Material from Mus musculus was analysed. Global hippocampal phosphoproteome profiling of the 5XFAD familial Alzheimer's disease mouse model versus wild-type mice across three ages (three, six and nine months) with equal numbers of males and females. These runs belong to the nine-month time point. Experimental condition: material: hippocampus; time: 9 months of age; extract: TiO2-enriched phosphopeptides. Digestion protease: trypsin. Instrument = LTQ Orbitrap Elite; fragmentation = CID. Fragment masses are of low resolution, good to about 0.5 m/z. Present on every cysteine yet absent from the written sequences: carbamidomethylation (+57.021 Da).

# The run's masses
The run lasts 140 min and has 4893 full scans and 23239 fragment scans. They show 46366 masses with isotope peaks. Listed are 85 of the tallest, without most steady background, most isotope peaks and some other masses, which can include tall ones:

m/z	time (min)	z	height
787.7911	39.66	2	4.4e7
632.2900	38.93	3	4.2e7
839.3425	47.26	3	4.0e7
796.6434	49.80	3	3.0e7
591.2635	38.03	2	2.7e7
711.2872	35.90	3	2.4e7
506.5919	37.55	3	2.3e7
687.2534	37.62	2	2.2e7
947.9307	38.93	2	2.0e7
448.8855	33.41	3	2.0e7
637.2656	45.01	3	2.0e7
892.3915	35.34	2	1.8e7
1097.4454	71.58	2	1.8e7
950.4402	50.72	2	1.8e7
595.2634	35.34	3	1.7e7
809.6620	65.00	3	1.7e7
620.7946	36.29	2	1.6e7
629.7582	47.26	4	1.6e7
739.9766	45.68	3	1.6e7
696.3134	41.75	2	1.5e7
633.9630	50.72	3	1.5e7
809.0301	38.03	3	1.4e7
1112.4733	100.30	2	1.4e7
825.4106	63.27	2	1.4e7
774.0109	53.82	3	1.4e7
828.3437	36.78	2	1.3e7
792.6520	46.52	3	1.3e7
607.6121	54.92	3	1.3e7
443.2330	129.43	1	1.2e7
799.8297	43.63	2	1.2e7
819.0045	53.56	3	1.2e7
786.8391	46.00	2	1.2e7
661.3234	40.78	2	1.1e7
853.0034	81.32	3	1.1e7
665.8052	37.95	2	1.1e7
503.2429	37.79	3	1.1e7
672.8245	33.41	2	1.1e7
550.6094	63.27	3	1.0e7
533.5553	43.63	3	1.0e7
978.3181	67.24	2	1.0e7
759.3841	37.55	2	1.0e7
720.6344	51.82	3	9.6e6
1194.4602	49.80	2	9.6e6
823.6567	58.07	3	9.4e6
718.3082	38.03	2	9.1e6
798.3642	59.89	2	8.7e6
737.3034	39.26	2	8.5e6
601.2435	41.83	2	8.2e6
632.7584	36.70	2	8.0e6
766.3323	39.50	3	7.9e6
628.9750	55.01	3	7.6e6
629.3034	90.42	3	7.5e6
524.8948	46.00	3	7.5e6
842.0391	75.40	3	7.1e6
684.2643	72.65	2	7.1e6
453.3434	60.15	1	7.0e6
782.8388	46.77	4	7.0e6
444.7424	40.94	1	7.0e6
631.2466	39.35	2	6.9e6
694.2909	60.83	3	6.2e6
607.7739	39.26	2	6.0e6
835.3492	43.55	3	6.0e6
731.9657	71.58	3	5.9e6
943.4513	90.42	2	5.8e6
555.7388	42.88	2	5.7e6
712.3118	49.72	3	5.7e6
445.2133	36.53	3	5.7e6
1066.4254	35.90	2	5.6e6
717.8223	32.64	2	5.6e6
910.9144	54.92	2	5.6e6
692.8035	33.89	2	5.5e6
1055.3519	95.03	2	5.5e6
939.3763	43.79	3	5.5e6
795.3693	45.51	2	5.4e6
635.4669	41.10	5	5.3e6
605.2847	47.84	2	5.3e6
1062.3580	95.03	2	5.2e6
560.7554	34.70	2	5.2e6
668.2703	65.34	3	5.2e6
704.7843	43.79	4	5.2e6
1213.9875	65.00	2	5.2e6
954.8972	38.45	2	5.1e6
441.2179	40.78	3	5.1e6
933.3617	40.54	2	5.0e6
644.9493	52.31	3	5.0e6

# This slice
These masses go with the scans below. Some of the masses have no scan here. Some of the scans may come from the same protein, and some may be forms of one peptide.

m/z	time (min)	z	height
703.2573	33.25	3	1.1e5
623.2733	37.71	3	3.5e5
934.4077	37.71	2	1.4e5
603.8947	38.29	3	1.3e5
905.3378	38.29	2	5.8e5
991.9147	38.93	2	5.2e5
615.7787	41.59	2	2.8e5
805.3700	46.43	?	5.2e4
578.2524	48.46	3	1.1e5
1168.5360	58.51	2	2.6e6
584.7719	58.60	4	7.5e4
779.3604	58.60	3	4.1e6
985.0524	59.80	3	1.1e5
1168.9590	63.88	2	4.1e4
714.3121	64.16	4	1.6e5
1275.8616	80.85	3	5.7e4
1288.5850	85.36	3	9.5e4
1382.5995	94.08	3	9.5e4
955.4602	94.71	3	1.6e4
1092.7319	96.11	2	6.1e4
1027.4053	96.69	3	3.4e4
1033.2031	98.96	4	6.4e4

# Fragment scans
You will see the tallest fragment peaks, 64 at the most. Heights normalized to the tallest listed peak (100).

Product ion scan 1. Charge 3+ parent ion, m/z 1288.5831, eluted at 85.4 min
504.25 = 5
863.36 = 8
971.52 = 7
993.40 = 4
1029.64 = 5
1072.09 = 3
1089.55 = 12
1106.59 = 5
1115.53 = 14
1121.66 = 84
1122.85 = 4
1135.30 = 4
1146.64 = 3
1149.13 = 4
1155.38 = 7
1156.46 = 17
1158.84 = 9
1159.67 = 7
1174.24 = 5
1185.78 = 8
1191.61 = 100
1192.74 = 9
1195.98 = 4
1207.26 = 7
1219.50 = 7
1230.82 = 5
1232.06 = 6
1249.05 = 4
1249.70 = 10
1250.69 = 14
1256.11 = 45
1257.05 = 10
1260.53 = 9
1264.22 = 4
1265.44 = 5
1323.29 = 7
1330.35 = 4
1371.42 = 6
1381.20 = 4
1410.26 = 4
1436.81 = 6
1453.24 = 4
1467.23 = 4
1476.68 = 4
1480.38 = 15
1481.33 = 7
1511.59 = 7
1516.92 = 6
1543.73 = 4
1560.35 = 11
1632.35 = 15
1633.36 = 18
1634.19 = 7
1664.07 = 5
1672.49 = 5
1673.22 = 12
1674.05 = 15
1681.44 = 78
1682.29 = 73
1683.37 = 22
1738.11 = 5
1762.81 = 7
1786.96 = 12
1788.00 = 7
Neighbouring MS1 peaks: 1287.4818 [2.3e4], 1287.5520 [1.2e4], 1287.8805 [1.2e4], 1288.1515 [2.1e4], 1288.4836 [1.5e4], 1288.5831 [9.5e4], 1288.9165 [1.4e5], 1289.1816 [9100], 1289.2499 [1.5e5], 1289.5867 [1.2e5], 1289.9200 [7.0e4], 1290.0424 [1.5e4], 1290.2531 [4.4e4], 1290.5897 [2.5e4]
Ranked matches: {"YEPIPFSASMNESTPTGITDHIAQGPEPNLEES[Phospho]PK": 0.90}
Assigned peaks: 1191.61 (y33+++), 1121.66 (y10-H3PO4 or y31+++), 1681.44 (y31++), 1256.11 (parent-H3PO4+++), 1632.35 (y31-H3PO4++), 1480.38 (y27++), 1115.53 (y31-H2O+++ or y31-NH3+++), 1249.70 (y23++), 1158.84 (y33-H3PO4+++ or y32+++), 863.36 (y15++), 971.52 (y17++), 1323.29 (b25++), 1230.82 (b23++), 1265.44 (y24-H3PO4++), 1106.59 (y21-H3PO4++), 993.40 (y8), 1146.64 (y21-H2O++)

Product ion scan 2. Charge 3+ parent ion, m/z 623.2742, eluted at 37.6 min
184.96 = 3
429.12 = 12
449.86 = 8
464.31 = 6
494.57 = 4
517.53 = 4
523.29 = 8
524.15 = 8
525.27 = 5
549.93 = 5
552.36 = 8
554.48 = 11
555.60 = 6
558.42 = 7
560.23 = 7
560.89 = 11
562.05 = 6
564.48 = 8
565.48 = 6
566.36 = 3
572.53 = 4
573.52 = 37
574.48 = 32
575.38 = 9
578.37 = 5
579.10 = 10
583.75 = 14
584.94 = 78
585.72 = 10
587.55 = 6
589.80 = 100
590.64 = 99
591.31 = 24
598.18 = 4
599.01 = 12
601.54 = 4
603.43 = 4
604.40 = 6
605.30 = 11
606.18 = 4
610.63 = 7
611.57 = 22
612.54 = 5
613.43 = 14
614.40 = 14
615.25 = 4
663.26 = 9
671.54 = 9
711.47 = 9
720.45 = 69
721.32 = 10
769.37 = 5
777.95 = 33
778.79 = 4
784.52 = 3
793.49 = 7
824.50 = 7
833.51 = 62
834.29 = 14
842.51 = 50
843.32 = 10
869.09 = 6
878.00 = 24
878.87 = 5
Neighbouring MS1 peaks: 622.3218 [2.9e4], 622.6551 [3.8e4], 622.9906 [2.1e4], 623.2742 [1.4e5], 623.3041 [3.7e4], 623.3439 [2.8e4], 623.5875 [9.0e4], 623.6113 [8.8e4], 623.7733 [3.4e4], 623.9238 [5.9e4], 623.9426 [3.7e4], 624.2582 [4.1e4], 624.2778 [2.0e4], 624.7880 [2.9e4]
Ranked matches: {"IAEDPSRDGPS[Phospho]PTSGSSK": 0.95}
Assigned peaks: 720.45 (y14++), 833.51 (y16-H2O++), 842.51 (y16++), 777.95 (y15++), 878.00 (y17++), 613.43 (b6), 429.12 (b4), 554.48 (b11-H3PO4++), 671.54 (y14-H3PO4++ or y13++), 711.47 (y14-H2O++), 663.26 (y7), 793.49 (y16-H3PO4++), 464.31 (y9++)

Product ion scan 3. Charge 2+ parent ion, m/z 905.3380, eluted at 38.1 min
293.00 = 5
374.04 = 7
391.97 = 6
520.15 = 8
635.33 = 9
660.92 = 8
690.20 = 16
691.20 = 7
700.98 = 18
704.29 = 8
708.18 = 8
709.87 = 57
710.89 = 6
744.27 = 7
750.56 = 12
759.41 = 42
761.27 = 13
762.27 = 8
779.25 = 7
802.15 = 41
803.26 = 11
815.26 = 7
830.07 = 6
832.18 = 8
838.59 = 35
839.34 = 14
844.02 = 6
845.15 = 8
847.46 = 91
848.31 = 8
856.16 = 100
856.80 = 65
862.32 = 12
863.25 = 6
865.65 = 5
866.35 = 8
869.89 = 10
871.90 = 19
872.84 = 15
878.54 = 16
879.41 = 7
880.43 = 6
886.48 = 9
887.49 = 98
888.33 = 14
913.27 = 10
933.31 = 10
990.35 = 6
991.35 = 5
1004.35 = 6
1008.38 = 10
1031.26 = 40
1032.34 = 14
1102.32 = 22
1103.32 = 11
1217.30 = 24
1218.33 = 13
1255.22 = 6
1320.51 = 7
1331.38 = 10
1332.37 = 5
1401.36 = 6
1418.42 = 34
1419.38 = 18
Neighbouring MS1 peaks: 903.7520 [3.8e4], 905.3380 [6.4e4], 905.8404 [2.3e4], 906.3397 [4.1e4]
Ranked matches: {"EYVSNDATQS[Phospho]DDEEK": 0.99}
Assigned peaks: 856.16 (parent-H3PO4++), 709.87 (y12++), 759.41 (y13++), 802.15 (y6), 1031.26 (y8), 1418.42 (y12), 1217.30 (y10), 1102.32 (y9), 1419.38 (y12 isotope), 690.20 (b6-H2O), 1032.34 (y8 isotope), 1218.33 (y10 isotope), 761.27 (b7-H2O), 862.32 (b8-H2O), 1103.32 (y9 isotope), 803.26 (y6 isotope), 1331.38 (y11), 913.27 (y7-NH3), 933.31 (y8-H3PO4), 1008.38 (b9), 635.33 (y5), 520.15 (y4), 832.18 (y7-H3PO4), 660.92 (y12-H3PO4++), 704.29 (y6-H3PO4), 708.18 (b6), 779.25 (b7), 1320.51 (y12-H3PO4), 374.04 (b3-H2O), 990.35 (b9-H2O), 1401.36 (y12-NH3), 391.97 (b3), 1004.35 (y9-H3PO4), 1332.37 (y11 isotope), 293.00 (b2)

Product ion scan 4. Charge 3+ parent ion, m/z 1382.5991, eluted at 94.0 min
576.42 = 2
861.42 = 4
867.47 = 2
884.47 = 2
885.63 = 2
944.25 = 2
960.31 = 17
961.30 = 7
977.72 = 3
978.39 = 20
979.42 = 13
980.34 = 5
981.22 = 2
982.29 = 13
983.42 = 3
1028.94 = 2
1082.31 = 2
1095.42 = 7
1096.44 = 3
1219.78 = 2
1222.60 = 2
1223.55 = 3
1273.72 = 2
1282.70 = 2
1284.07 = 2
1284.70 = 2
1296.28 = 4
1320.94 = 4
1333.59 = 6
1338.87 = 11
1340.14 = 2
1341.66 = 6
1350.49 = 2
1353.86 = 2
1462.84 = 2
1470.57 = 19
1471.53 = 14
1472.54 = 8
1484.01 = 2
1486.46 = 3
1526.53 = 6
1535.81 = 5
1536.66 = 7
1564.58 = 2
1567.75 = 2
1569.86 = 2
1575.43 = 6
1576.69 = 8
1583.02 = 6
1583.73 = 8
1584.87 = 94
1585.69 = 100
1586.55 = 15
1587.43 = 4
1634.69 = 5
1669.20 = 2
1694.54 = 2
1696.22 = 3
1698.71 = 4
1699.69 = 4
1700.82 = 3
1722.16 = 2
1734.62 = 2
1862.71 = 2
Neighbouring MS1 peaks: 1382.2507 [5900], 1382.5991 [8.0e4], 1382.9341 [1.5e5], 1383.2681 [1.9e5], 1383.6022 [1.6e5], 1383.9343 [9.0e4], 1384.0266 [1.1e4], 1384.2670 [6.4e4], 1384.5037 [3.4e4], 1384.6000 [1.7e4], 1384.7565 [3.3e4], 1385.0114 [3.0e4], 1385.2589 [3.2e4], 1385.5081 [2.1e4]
Ranked matches: {"SESGEEM[Oxidation]LVPFQDAPVEVEENTELPDYLPEDES[Phospho]PTK": 0.80, "SESGEEM[Oxidation]LVPFQDAPVEVEENTELPDYLPEDESPT[Phospho]K": 0.05}
Too few site-determining ions to place the modification firmly.
Assigned peaks for the leading candidate: 1585.69 (y28-H3PO4++), 1584.87 (y27++), 978.39 (b9), 1470.57 (y12), 960.31 (b9-H2O), 1471.53 (y12 isotope), 982.29 (y8), 979.42 (b9 isotope), 1338.87 (b24++), 1583.73 (y13), 1095.42 (y9), 961.30 (b9-H2O isotope), 1536.66 (b14), 1333.59 (b12-NH3), 1634.69 (y28++), 1535.81 (y27-H3PO4++), 983.42 (y8 isotope), 1096.44 (y9 isotope), 884.47 (y8-H3PO4), 1222.60 (b11), 1462.84 (y25++), 1350.49 (b12)

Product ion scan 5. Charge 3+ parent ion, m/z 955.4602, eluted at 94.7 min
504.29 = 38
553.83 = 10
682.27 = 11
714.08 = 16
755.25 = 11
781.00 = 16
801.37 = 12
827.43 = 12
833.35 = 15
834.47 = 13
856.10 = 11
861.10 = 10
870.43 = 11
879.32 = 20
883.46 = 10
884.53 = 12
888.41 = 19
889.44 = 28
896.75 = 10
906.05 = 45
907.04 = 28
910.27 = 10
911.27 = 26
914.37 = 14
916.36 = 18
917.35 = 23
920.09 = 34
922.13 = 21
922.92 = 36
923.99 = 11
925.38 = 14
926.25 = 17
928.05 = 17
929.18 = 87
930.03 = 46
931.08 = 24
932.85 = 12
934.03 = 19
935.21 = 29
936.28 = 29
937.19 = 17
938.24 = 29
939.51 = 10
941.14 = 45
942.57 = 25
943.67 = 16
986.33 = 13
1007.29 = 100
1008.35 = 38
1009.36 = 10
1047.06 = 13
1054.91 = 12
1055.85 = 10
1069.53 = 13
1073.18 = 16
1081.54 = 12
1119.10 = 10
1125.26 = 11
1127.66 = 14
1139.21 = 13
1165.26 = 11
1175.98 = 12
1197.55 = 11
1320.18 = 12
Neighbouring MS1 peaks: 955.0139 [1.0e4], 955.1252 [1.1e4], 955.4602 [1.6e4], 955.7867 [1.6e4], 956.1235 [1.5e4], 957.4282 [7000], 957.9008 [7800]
Ranked matches: {"EAEALLQSMGLTTDSPIVPPPMS[Phospho]PSSK isolated at M+1": 0.55, "EAEALLQSMGLTTDSPIVPPPMSPS[Phospho]SK isolated at M+1": 0.10, "EAEALLQSMGLTTDSPIVPPPMSPSS[Phospho]K isolated at M+1": 0.05}
Too few site-determining ions to place the modification firmly.
Assigned peaks for the leading candidate: 1007.29 (y9), 929.18 (b18++), 1008.35 (y9 isotope), 504.29 (y9++), 922.92 (parent-H3PO4+++), 920.09 (b18-H2O++), 917.35 (y17++), 1054.91 (y20++), 755.25 (b7), 861.10 (y16++), 1119.10 (y21++), 910.27 (y8)

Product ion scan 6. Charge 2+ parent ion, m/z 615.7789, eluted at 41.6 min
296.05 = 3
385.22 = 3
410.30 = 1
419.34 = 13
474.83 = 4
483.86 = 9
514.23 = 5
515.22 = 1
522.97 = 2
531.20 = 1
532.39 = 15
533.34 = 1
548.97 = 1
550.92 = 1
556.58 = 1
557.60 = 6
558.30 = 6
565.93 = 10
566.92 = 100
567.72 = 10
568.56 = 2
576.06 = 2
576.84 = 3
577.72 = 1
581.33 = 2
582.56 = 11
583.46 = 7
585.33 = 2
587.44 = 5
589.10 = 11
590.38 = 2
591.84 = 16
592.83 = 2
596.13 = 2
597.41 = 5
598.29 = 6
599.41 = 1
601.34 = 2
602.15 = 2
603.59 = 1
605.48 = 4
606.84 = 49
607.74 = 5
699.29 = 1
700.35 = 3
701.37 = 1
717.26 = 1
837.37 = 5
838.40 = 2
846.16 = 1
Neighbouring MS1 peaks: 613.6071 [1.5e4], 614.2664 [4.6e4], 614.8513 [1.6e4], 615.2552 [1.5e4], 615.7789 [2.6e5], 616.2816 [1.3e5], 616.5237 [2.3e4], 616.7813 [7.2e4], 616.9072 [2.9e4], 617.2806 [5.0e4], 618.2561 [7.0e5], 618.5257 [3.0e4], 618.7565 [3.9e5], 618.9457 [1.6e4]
Ranked matches: {"S[Phospho]PEHSVEPIR": 0.99}
Assigned peaks: 566.92 (parent-H3PO4++), 606.84 (parent-H2O++), 532.39 (y9++), 419.34 (y7++), 483.86 (y8++), 514.23 (y4), 837.37 (y7), 385.22 (y3), 296.05 (b3-H3PO4), 700.35 (y6), 838.40 (y7 isotope), 701.37 (y6 isotope), 515.22 (y4 isotope)

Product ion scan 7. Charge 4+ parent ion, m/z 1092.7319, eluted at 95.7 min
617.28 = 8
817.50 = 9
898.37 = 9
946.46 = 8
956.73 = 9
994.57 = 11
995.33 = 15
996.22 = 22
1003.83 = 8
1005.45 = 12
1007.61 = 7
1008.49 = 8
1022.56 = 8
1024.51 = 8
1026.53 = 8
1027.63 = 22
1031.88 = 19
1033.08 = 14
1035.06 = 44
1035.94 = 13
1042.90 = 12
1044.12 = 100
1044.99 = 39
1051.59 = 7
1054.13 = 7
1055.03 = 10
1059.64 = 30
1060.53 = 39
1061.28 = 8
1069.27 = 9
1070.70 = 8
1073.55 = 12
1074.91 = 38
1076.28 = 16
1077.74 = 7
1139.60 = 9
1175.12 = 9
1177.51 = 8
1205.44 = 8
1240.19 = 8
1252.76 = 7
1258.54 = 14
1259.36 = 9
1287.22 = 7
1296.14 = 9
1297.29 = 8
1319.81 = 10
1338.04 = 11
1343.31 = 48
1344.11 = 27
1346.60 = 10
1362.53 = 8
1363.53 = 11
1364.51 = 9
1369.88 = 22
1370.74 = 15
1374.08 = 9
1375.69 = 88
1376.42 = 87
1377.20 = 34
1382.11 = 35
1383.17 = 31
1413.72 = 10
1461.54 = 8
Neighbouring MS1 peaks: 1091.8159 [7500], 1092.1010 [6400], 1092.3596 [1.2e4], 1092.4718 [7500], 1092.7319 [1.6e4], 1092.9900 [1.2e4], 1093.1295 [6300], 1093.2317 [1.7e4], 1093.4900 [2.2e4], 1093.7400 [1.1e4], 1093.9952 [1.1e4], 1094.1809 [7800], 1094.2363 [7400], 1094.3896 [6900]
Ranked matches: unknown

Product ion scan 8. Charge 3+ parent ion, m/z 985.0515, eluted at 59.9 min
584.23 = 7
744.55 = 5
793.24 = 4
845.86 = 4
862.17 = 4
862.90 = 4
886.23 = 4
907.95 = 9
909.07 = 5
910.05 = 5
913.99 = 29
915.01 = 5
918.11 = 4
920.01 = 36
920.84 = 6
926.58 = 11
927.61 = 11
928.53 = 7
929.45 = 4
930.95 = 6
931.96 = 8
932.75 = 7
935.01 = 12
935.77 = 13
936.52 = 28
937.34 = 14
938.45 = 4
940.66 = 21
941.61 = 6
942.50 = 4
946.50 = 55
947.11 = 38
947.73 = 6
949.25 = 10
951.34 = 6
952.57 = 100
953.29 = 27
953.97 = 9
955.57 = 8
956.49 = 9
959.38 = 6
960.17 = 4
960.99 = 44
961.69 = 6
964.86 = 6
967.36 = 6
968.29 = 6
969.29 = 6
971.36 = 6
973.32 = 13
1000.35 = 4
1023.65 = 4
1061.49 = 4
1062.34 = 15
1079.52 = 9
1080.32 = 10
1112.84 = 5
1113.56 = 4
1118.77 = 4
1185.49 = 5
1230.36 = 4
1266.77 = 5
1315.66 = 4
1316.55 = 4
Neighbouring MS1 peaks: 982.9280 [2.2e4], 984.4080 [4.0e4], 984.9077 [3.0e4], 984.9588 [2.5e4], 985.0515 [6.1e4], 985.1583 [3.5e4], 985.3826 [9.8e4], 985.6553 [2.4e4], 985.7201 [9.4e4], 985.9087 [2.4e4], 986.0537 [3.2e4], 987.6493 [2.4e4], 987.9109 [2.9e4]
Ranked matches: {"RS[Phospho]PQGSSESTSSDKEDDEAT[Phospho]DYVFR": 0.15, "RS[Phospho]PQGSSES[Phospho]TSSDKEDDEATDYVFR": 0.10, "RSPQGS[Phospho]SESTSSDKEDDEAT[Phospho]DYVFR": 0.05, "RSPQGSS[Phospho]ESTSSDKEDDEAT[Phospho]DYVFR": 0.05}
Too few site-determining ions to place the modification firmly.
Assigned peaks for the leading candidate: 952.57 (parent-H3PO4+++), 920.01 (y15-H2O++), 953.29 (b18-H3PO4++), 1062.34 (y8-H2O), 1080.32 (y8 or b10-NH3), 584.23 (y4), 951.34 (y7), 1185.49 (b21++), 1316.55 (b23++), 1315.66 (y23++)

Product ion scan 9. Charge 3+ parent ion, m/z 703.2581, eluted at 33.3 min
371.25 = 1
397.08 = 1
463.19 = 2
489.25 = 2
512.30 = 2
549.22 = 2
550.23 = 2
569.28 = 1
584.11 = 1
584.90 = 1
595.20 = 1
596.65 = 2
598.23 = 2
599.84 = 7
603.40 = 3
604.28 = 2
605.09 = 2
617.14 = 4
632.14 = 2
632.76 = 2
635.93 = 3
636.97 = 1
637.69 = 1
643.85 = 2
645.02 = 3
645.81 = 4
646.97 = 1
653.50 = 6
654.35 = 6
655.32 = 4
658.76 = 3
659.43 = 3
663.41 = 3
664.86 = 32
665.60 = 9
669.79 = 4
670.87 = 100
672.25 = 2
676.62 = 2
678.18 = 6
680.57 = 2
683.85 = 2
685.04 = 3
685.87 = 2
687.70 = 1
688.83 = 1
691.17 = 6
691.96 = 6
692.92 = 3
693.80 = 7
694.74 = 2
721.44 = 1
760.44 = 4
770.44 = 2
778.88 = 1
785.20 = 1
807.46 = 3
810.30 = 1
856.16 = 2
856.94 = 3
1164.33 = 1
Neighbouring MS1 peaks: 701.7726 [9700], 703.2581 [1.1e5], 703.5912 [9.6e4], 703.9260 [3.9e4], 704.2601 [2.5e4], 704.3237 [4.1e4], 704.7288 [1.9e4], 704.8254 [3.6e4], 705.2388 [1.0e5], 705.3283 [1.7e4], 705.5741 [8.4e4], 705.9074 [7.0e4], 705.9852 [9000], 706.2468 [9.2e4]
Ranked matches: {"DSGHGDSEQGDS[Phospho]DHDVTNR": 0.98}
Assigned peaks: 670.87 (parent-H3PO4+++), 664.86 (y18+++), 807.46 (y15-H3PO4++), 598.23 (y10++), 463.19 (y8-H3PO4++), 512.30 (y8++), 549.22 (y10-H3PO4++)

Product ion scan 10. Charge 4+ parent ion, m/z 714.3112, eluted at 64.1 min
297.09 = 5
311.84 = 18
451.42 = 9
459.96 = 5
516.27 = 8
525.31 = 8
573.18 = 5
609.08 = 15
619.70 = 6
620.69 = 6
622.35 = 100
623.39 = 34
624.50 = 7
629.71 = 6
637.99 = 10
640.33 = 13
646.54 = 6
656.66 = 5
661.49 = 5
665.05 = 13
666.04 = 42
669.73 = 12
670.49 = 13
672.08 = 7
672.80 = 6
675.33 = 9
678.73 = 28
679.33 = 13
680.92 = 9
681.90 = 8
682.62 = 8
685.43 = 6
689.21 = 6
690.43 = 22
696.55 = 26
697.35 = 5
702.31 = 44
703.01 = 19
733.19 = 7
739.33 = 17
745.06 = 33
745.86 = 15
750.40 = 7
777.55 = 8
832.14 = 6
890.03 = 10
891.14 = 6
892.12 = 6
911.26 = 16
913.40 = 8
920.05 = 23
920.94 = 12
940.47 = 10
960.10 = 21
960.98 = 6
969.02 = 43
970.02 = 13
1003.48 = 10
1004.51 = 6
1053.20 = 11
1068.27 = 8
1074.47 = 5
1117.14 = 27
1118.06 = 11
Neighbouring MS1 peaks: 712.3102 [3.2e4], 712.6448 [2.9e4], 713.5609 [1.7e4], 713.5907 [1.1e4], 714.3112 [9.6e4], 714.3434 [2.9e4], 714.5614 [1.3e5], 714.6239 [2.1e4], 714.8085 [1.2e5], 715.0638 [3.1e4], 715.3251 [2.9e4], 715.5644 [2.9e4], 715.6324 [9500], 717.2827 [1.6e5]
Ranked matches: {"FPVREDLS[Phospho]DVT[Phospho]DEDTGPAQPPPPSK": 0.65, "FPVREDLS[Phospho]DVTDEDT[Phospho]GPAQPPPPSK": 0.20}
Too few site-determining ions to place the modification firmly.
Assigned peaks for the leading candidate: 622.35 (y6), 969.02 (b16++), 623.39 (y6 isotope), 1117.14 (b19++), 920.05 (b16-H3PO4++), 960.10 (b16-H2O++), 311.84 (y6++), 1053.20 (b18++), 890.03 (b14++), 940.47 (b15++), 1068.27 (b19-H3PO4++), 525.31 (y5), 750.40 (y7), 459.96 (y9++)

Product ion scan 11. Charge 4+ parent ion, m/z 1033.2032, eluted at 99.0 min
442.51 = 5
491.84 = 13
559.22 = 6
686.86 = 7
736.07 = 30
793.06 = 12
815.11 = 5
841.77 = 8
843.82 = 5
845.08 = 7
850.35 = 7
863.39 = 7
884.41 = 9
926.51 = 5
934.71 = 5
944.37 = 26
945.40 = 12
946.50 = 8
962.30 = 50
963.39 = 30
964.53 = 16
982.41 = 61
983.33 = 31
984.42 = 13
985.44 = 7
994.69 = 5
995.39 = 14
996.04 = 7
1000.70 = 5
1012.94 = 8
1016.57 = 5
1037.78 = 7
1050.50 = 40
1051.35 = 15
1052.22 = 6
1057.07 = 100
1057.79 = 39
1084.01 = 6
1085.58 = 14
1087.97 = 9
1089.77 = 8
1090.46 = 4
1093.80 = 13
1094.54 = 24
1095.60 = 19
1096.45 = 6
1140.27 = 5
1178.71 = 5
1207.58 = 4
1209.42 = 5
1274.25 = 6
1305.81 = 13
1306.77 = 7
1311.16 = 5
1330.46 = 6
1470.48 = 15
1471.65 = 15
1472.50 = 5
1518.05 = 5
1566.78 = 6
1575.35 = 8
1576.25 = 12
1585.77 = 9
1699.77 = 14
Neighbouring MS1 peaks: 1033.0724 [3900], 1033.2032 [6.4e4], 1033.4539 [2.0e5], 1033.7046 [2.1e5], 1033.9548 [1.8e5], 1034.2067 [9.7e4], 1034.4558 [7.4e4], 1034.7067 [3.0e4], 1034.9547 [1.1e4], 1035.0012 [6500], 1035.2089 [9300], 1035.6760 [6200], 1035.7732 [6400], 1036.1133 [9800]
Ranked matches: {"SESGEEMLVPFQDAPVEVEENTELPDYLPEDES[Phospho]PTK": 0.80, "SESGEEMLVPFQDAPVEVEENTELPDYLPEDESPT[Phospho]K": 0.05}
Too few site-determining ions to place the modification firmly.
Assigned peaks for the leading candidate: 982.41 (y8), 962.30 (b9), 983.33 (y8 isotope), 736.07 (y12++), 963.39 (b9 isotope), 944.37 (b9-H2O), 1470.48 (y12), 1471.65 (y12 isotope), 1699.77 (b16-NH3), 491.84 (y8++), 1305.81 (y22++), 1093.80 (y18++ or y19-H3PO4++), 945.40 (b9-H2O isotope), 884.41 (y8-H3PO4), 686.86 (y12-H3PO4++), 863.39 (b8), 1274.25 (b23++), 1518.05 (b27++), 1209.42 (b22++), 1207.58 (y20++)

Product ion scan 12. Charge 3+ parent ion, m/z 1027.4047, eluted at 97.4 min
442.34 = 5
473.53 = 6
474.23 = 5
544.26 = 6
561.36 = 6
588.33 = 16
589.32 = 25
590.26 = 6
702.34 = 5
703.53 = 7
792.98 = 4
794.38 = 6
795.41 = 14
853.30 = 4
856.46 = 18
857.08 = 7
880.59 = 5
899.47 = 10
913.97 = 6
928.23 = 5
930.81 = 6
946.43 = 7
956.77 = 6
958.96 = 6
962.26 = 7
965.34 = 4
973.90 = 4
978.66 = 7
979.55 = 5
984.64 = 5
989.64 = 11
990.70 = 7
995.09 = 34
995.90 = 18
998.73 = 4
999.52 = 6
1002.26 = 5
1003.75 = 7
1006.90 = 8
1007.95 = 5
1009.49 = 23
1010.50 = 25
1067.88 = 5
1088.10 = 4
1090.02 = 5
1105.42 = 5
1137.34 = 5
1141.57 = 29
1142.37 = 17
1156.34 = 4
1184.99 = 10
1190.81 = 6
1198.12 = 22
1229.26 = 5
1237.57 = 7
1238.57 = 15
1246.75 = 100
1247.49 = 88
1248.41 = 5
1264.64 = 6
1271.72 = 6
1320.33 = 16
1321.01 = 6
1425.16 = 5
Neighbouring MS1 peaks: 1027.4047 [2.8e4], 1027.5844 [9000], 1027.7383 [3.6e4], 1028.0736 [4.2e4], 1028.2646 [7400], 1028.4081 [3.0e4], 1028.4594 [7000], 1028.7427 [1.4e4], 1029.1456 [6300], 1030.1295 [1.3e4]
Ranked matches: {"AWALFPPSDDY[Phospho]DDTDDDDPFNPQESK": 0.55, "AWALFPPSDDYDDT[Phospho]DDDDPFNPQESK": 0.25, "AWALFPPS[Phospho]DDYDDTDDDDPFNPQESK": 0.10}
Too few site-determining ions to place the modification firmly.
Assigned peaks for the leading candidate: 1246.75 (y21++), 1010.50 (b17++), 589.32 (b5), 1198.12 (y20++), 588.33 (y5), 1320.33 (y22++), 946.43 (y8), 590.26 (b5 isotope), 702.34 (y6), 442.34 (b4), 1067.88 (b18++)

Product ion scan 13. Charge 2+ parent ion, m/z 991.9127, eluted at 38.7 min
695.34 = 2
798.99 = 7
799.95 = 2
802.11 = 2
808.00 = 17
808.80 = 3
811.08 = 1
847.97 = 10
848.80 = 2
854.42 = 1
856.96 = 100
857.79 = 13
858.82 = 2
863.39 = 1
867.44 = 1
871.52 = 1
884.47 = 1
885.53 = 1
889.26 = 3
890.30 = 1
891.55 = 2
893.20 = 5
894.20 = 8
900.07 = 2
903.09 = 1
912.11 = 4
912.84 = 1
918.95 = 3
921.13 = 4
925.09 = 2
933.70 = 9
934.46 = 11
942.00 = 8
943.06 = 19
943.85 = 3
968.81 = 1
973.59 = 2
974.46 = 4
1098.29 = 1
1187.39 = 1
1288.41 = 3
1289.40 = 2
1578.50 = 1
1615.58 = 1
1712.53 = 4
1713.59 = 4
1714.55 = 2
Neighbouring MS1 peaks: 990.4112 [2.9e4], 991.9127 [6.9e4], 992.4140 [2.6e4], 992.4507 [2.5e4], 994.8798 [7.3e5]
Ranked matches: {"AAQPPTETAESS[Phospho]QAEEEK": 0.75, "AAQPPTETAES[Phospho]SQAEEEK": 0.25}
Too few site-determining ions to place the modification firmly.
Assigned peaks for the leading candidate: 856.96 (y15++), 943.06 (parent-H3PO4++), 808.00 (y15-H3PO4++ or y14++), 847.97 (y15-H2O++), 1712.53 (y15), 921.13 (y16++), 1713.59 (y15 isotope), 889.26 (y8-H3PO4), 1288.41 (y11), 900.07 (y7), 1289.40 (y11 isotope), 890.30 (y8-H3PO4 isotope)

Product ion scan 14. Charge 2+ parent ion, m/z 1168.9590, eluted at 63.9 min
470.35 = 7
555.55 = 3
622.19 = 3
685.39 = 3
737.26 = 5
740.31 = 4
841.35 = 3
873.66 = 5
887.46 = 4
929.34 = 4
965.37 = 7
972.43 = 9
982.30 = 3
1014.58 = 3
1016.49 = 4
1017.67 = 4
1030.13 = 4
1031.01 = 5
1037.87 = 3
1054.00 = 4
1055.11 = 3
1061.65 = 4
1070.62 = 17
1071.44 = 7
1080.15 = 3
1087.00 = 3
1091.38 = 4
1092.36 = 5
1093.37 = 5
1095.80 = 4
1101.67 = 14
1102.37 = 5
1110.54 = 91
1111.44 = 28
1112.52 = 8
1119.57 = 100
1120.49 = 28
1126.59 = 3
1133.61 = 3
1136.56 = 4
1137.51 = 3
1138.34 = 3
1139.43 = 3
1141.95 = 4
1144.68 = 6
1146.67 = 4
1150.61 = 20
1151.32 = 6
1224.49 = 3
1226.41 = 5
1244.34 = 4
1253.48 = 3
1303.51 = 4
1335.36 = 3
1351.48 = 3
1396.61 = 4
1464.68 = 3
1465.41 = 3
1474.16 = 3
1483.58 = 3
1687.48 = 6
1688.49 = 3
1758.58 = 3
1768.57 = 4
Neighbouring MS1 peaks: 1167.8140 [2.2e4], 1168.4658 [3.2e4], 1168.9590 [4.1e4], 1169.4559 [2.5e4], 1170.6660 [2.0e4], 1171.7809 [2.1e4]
Ranked matches: {"LPS[Phospho]DEDES[Phospho]GTEESDNTPLLK isolated at M+1": 0.70, "LPS[Phospho]DEDESGT[Phospho]EESDNTPLLK isolated at M+1": 0.25}
Too few site-determining ions to place the modification firmly.
Assigned peaks for the leading candidate: 1119.57 (parent-H3PO4++), 470.35 (y4), 1093.37 (b10-H3PO4), 737.26 (b6), 887.46 (y8), 1016.49 (y9), 1768.57 (b16-H3PO4), 622.19 (b5), 1351.48 (b12-H3PO4), 685.39 (y6)

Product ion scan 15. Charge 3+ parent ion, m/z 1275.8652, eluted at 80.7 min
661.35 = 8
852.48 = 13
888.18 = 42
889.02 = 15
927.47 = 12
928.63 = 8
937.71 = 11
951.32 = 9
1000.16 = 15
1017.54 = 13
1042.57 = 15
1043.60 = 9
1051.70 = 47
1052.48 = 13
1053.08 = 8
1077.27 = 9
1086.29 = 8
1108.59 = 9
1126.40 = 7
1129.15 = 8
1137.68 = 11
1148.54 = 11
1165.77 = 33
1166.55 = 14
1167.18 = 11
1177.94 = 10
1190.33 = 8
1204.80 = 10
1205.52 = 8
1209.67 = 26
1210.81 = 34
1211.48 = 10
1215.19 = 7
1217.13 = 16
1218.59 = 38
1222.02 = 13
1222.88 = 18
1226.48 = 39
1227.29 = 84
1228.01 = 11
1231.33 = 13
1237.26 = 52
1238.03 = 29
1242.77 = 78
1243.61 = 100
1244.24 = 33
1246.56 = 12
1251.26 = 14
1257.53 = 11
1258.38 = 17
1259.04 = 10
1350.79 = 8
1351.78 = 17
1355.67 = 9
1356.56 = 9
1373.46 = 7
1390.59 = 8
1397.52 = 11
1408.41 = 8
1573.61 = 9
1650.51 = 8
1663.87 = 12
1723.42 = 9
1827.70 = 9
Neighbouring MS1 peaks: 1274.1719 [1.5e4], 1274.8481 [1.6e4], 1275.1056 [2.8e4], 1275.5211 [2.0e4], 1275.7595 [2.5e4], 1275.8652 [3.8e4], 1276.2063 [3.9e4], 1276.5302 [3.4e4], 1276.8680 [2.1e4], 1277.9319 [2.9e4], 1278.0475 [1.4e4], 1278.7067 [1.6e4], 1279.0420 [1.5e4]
Ranked matches: {"GPQQDS[Phospho]DSDDGEALGGNPMVAGFQDDVDIEDQTHGK isolated at M+1": 0.50, "GPQQDSDS[Phospho]DDGEALGGNPMVAGFQDDVDIEDQTHGK isolated at M+1": 0.35}
Too few site-determining ions to place the modification firmly.
Assigned peaks for the leading candidate: 1227.29 (b24++), 1242.77 (parent-H3PO4+++), 1051.70 (y19++), 888.18 (y16++), 1218.59 (b24-H2O++), 1165.77 (y22++), 1042.57 (y9), 1222.02 (y23++), 852.48 (y15++), 927.47 (y8), 1257.53 (y24++), 1397.52 (b14-H3PO4), 937.71 (y17++), 1108.59 (y20++), 1043.60 (y9 isotope), 1650.51 (y31++), 1408.41 (y27++), 1350.79 (y26++), 928.63 (y8 isotope)

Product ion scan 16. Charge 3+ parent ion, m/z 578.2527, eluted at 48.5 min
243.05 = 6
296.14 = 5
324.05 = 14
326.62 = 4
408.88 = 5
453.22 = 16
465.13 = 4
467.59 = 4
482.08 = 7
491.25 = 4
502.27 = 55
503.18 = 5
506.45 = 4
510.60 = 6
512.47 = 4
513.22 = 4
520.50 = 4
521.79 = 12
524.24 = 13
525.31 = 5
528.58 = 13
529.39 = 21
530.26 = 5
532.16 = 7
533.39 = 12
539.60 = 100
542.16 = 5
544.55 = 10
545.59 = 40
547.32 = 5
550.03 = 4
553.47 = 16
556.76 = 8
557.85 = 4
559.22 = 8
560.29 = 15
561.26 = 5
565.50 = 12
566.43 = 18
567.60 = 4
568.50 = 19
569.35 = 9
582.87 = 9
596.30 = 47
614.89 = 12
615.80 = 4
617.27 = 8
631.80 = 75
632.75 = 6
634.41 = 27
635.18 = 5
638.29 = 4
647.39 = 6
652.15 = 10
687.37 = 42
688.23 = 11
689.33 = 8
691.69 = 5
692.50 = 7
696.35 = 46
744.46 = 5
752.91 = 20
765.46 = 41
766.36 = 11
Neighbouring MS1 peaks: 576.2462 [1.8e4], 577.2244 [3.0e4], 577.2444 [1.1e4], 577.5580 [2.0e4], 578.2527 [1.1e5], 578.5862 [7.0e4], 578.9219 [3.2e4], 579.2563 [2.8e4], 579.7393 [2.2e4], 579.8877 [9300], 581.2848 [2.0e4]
Ranked matches: {"EVIEAS[Phospho]DKEGLS[Phospho]PAK": 0.99}
Assigned peaks: 631.80 (y11++), 502.27 (y13+++), 596.30 (y10++), 696.35 (y12++), 545.59 (parent-H3PO4+++), 752.91 (y13++), 453.22 (b4-H2O), 524.24 (b5-H2O), 652.15 (y6), 582.87 (y11-H3PO4++), 617.27 (b11-H2O++), 482.08 (y4), 647.39 (y12-H3PO4++), 542.16 (b5), 525.31 (b5-H2O isotope), 547.32 (y10-H3PO4++)

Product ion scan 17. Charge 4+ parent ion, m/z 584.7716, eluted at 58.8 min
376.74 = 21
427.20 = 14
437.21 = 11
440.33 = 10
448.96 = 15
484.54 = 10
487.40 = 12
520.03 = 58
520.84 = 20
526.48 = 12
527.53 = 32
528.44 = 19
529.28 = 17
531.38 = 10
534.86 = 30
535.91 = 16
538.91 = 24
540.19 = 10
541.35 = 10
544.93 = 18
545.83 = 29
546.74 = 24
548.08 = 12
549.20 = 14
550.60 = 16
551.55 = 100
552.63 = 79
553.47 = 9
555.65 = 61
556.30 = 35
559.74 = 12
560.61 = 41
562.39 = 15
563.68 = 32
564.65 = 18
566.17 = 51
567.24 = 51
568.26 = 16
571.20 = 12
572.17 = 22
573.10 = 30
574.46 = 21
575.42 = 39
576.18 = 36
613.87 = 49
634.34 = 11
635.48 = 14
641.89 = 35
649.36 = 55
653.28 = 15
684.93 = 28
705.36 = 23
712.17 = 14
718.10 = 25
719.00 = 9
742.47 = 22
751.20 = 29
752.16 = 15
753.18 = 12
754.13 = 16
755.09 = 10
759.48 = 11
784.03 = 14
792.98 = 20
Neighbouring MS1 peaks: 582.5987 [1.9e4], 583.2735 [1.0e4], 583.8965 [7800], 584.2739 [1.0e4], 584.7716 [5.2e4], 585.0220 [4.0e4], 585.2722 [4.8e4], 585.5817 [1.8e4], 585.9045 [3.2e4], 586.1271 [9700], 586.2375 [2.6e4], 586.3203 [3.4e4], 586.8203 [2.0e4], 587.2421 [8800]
Ranked matches: {"QADVPAAVTDAAATT[Phospho]PAAEDAATK": 0.85}
Assigned peaks: 555.65 (b12++), 649.36 (y13++), 613.87 (y12++), 560.61 (parent-H3PO4++++), 641.89 (b14++), 684.93 (y14++), 705.36 (y7), 742.47 (y15++), 792.98 (y16++), 653.28 (b7), 634.34 (y6)

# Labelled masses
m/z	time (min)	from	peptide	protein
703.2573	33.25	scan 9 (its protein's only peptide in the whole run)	DSGHGDSEQGDS[Phospho]DHDVTNR	Pcdh10 (rests on one peptide)
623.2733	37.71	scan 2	IAEDPSRDGPS[Phospho]PTSGSSK	Ryr2
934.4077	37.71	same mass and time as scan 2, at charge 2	IAEDPSRDGPS[Phospho]PTSGSSK	Ryr2
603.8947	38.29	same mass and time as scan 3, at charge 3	EYVSNDATQS[Phospho]DDEEK	Wdr44
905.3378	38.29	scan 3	EYVSNDATQS[Phospho]DDEEK	Wdr44
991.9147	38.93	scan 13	AAQPPTETAESS[Phospho]QAEEEK (site uncertain)	Gap43
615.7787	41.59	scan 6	S[Phospho]PEHSVEPIR	Kidins220
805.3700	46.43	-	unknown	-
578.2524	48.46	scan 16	EVIEAS[Phospho]DKEGLS[Phospho]PAK	Prp4k
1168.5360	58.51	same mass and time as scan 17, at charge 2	QADVPAAVTDAAATT[Phospho]PAAEDAATK	Gap43
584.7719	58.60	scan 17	QADVPAAVTDAAATT[Phospho]PAAEDAATK	Gap43
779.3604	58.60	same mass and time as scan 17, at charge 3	QADVPAAVTDAAATT[Phospho]PAAEDAATK	Gap43
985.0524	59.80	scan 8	RS[Phospho]PQGSSESTSSDKEDDEAT[Phospho]DYVFR (only a guess)	Sgsm1, if the peptide is right
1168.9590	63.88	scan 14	LPS[Phospho]DEDES[Phospho]GTEESDNTPLLK isolated at M+1 (site uncertain)	Kidins220
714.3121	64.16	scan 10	FPVREDLS[Phospho]DVT[Phospho]DEDTGPAQPPPPSK (site uncertain)	Rabl6
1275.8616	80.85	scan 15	GPQQDS[Phospho]DSDDGEALGGNPMVAGFQDDVDIEDQTHGK isolated at M+1 (site uncertain)	Rabl6
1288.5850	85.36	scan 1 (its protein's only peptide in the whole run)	YEPIPFSASMNESTPTGITDHIAQGPEPNLEES[Phospho]PK	Ociad1 (rests on one peptide)
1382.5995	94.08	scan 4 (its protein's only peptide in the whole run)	SESGEEM[Oxidation]LVPFQDAPVEVEENTELPDYLPEDES[Phospho]PTK (site uncertain)	Armc1 (rests on one peptide)
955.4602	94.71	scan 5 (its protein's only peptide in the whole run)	EAEALLQSMGLTTDSPIVPPPMS[Phospho]PSSK isolated at M+1 (uncertain)	Dync1i2, if the peptide is right (rests on one peptide)
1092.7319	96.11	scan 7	unknown	-
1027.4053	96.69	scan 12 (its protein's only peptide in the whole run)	AWALFPPSDDY[Phospho]DDTDDDDPFNPQESK (site uncertain)	Ttyh1 (rests on one peptide)
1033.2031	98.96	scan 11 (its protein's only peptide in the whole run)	SESGEEMLVPFQDAPVEVEENTELPDYLPEDES[Phospho]PTK (site uncertain)	Armc1 (rests on one peptide)

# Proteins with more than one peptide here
- Scans 6 and 14: 2 peptides of Kinase D-interacting substrate of 220 kDa (Kidins220, E9Q9B7). These scans cover residues 1542-1561 and 1578-1587 of its 1793 residues.
- Scans 10 and 15: 2 peptides of Rab-like protein 6 (Rabl6, Q5U3K5). These scans cover residues 431-466 and 587-611 of its 725 residues.
- Scans 13 and 17: 2 peptides of Neuromodulin (Gap43, P06837). These scans cover residues 158-199 of its 227 residues.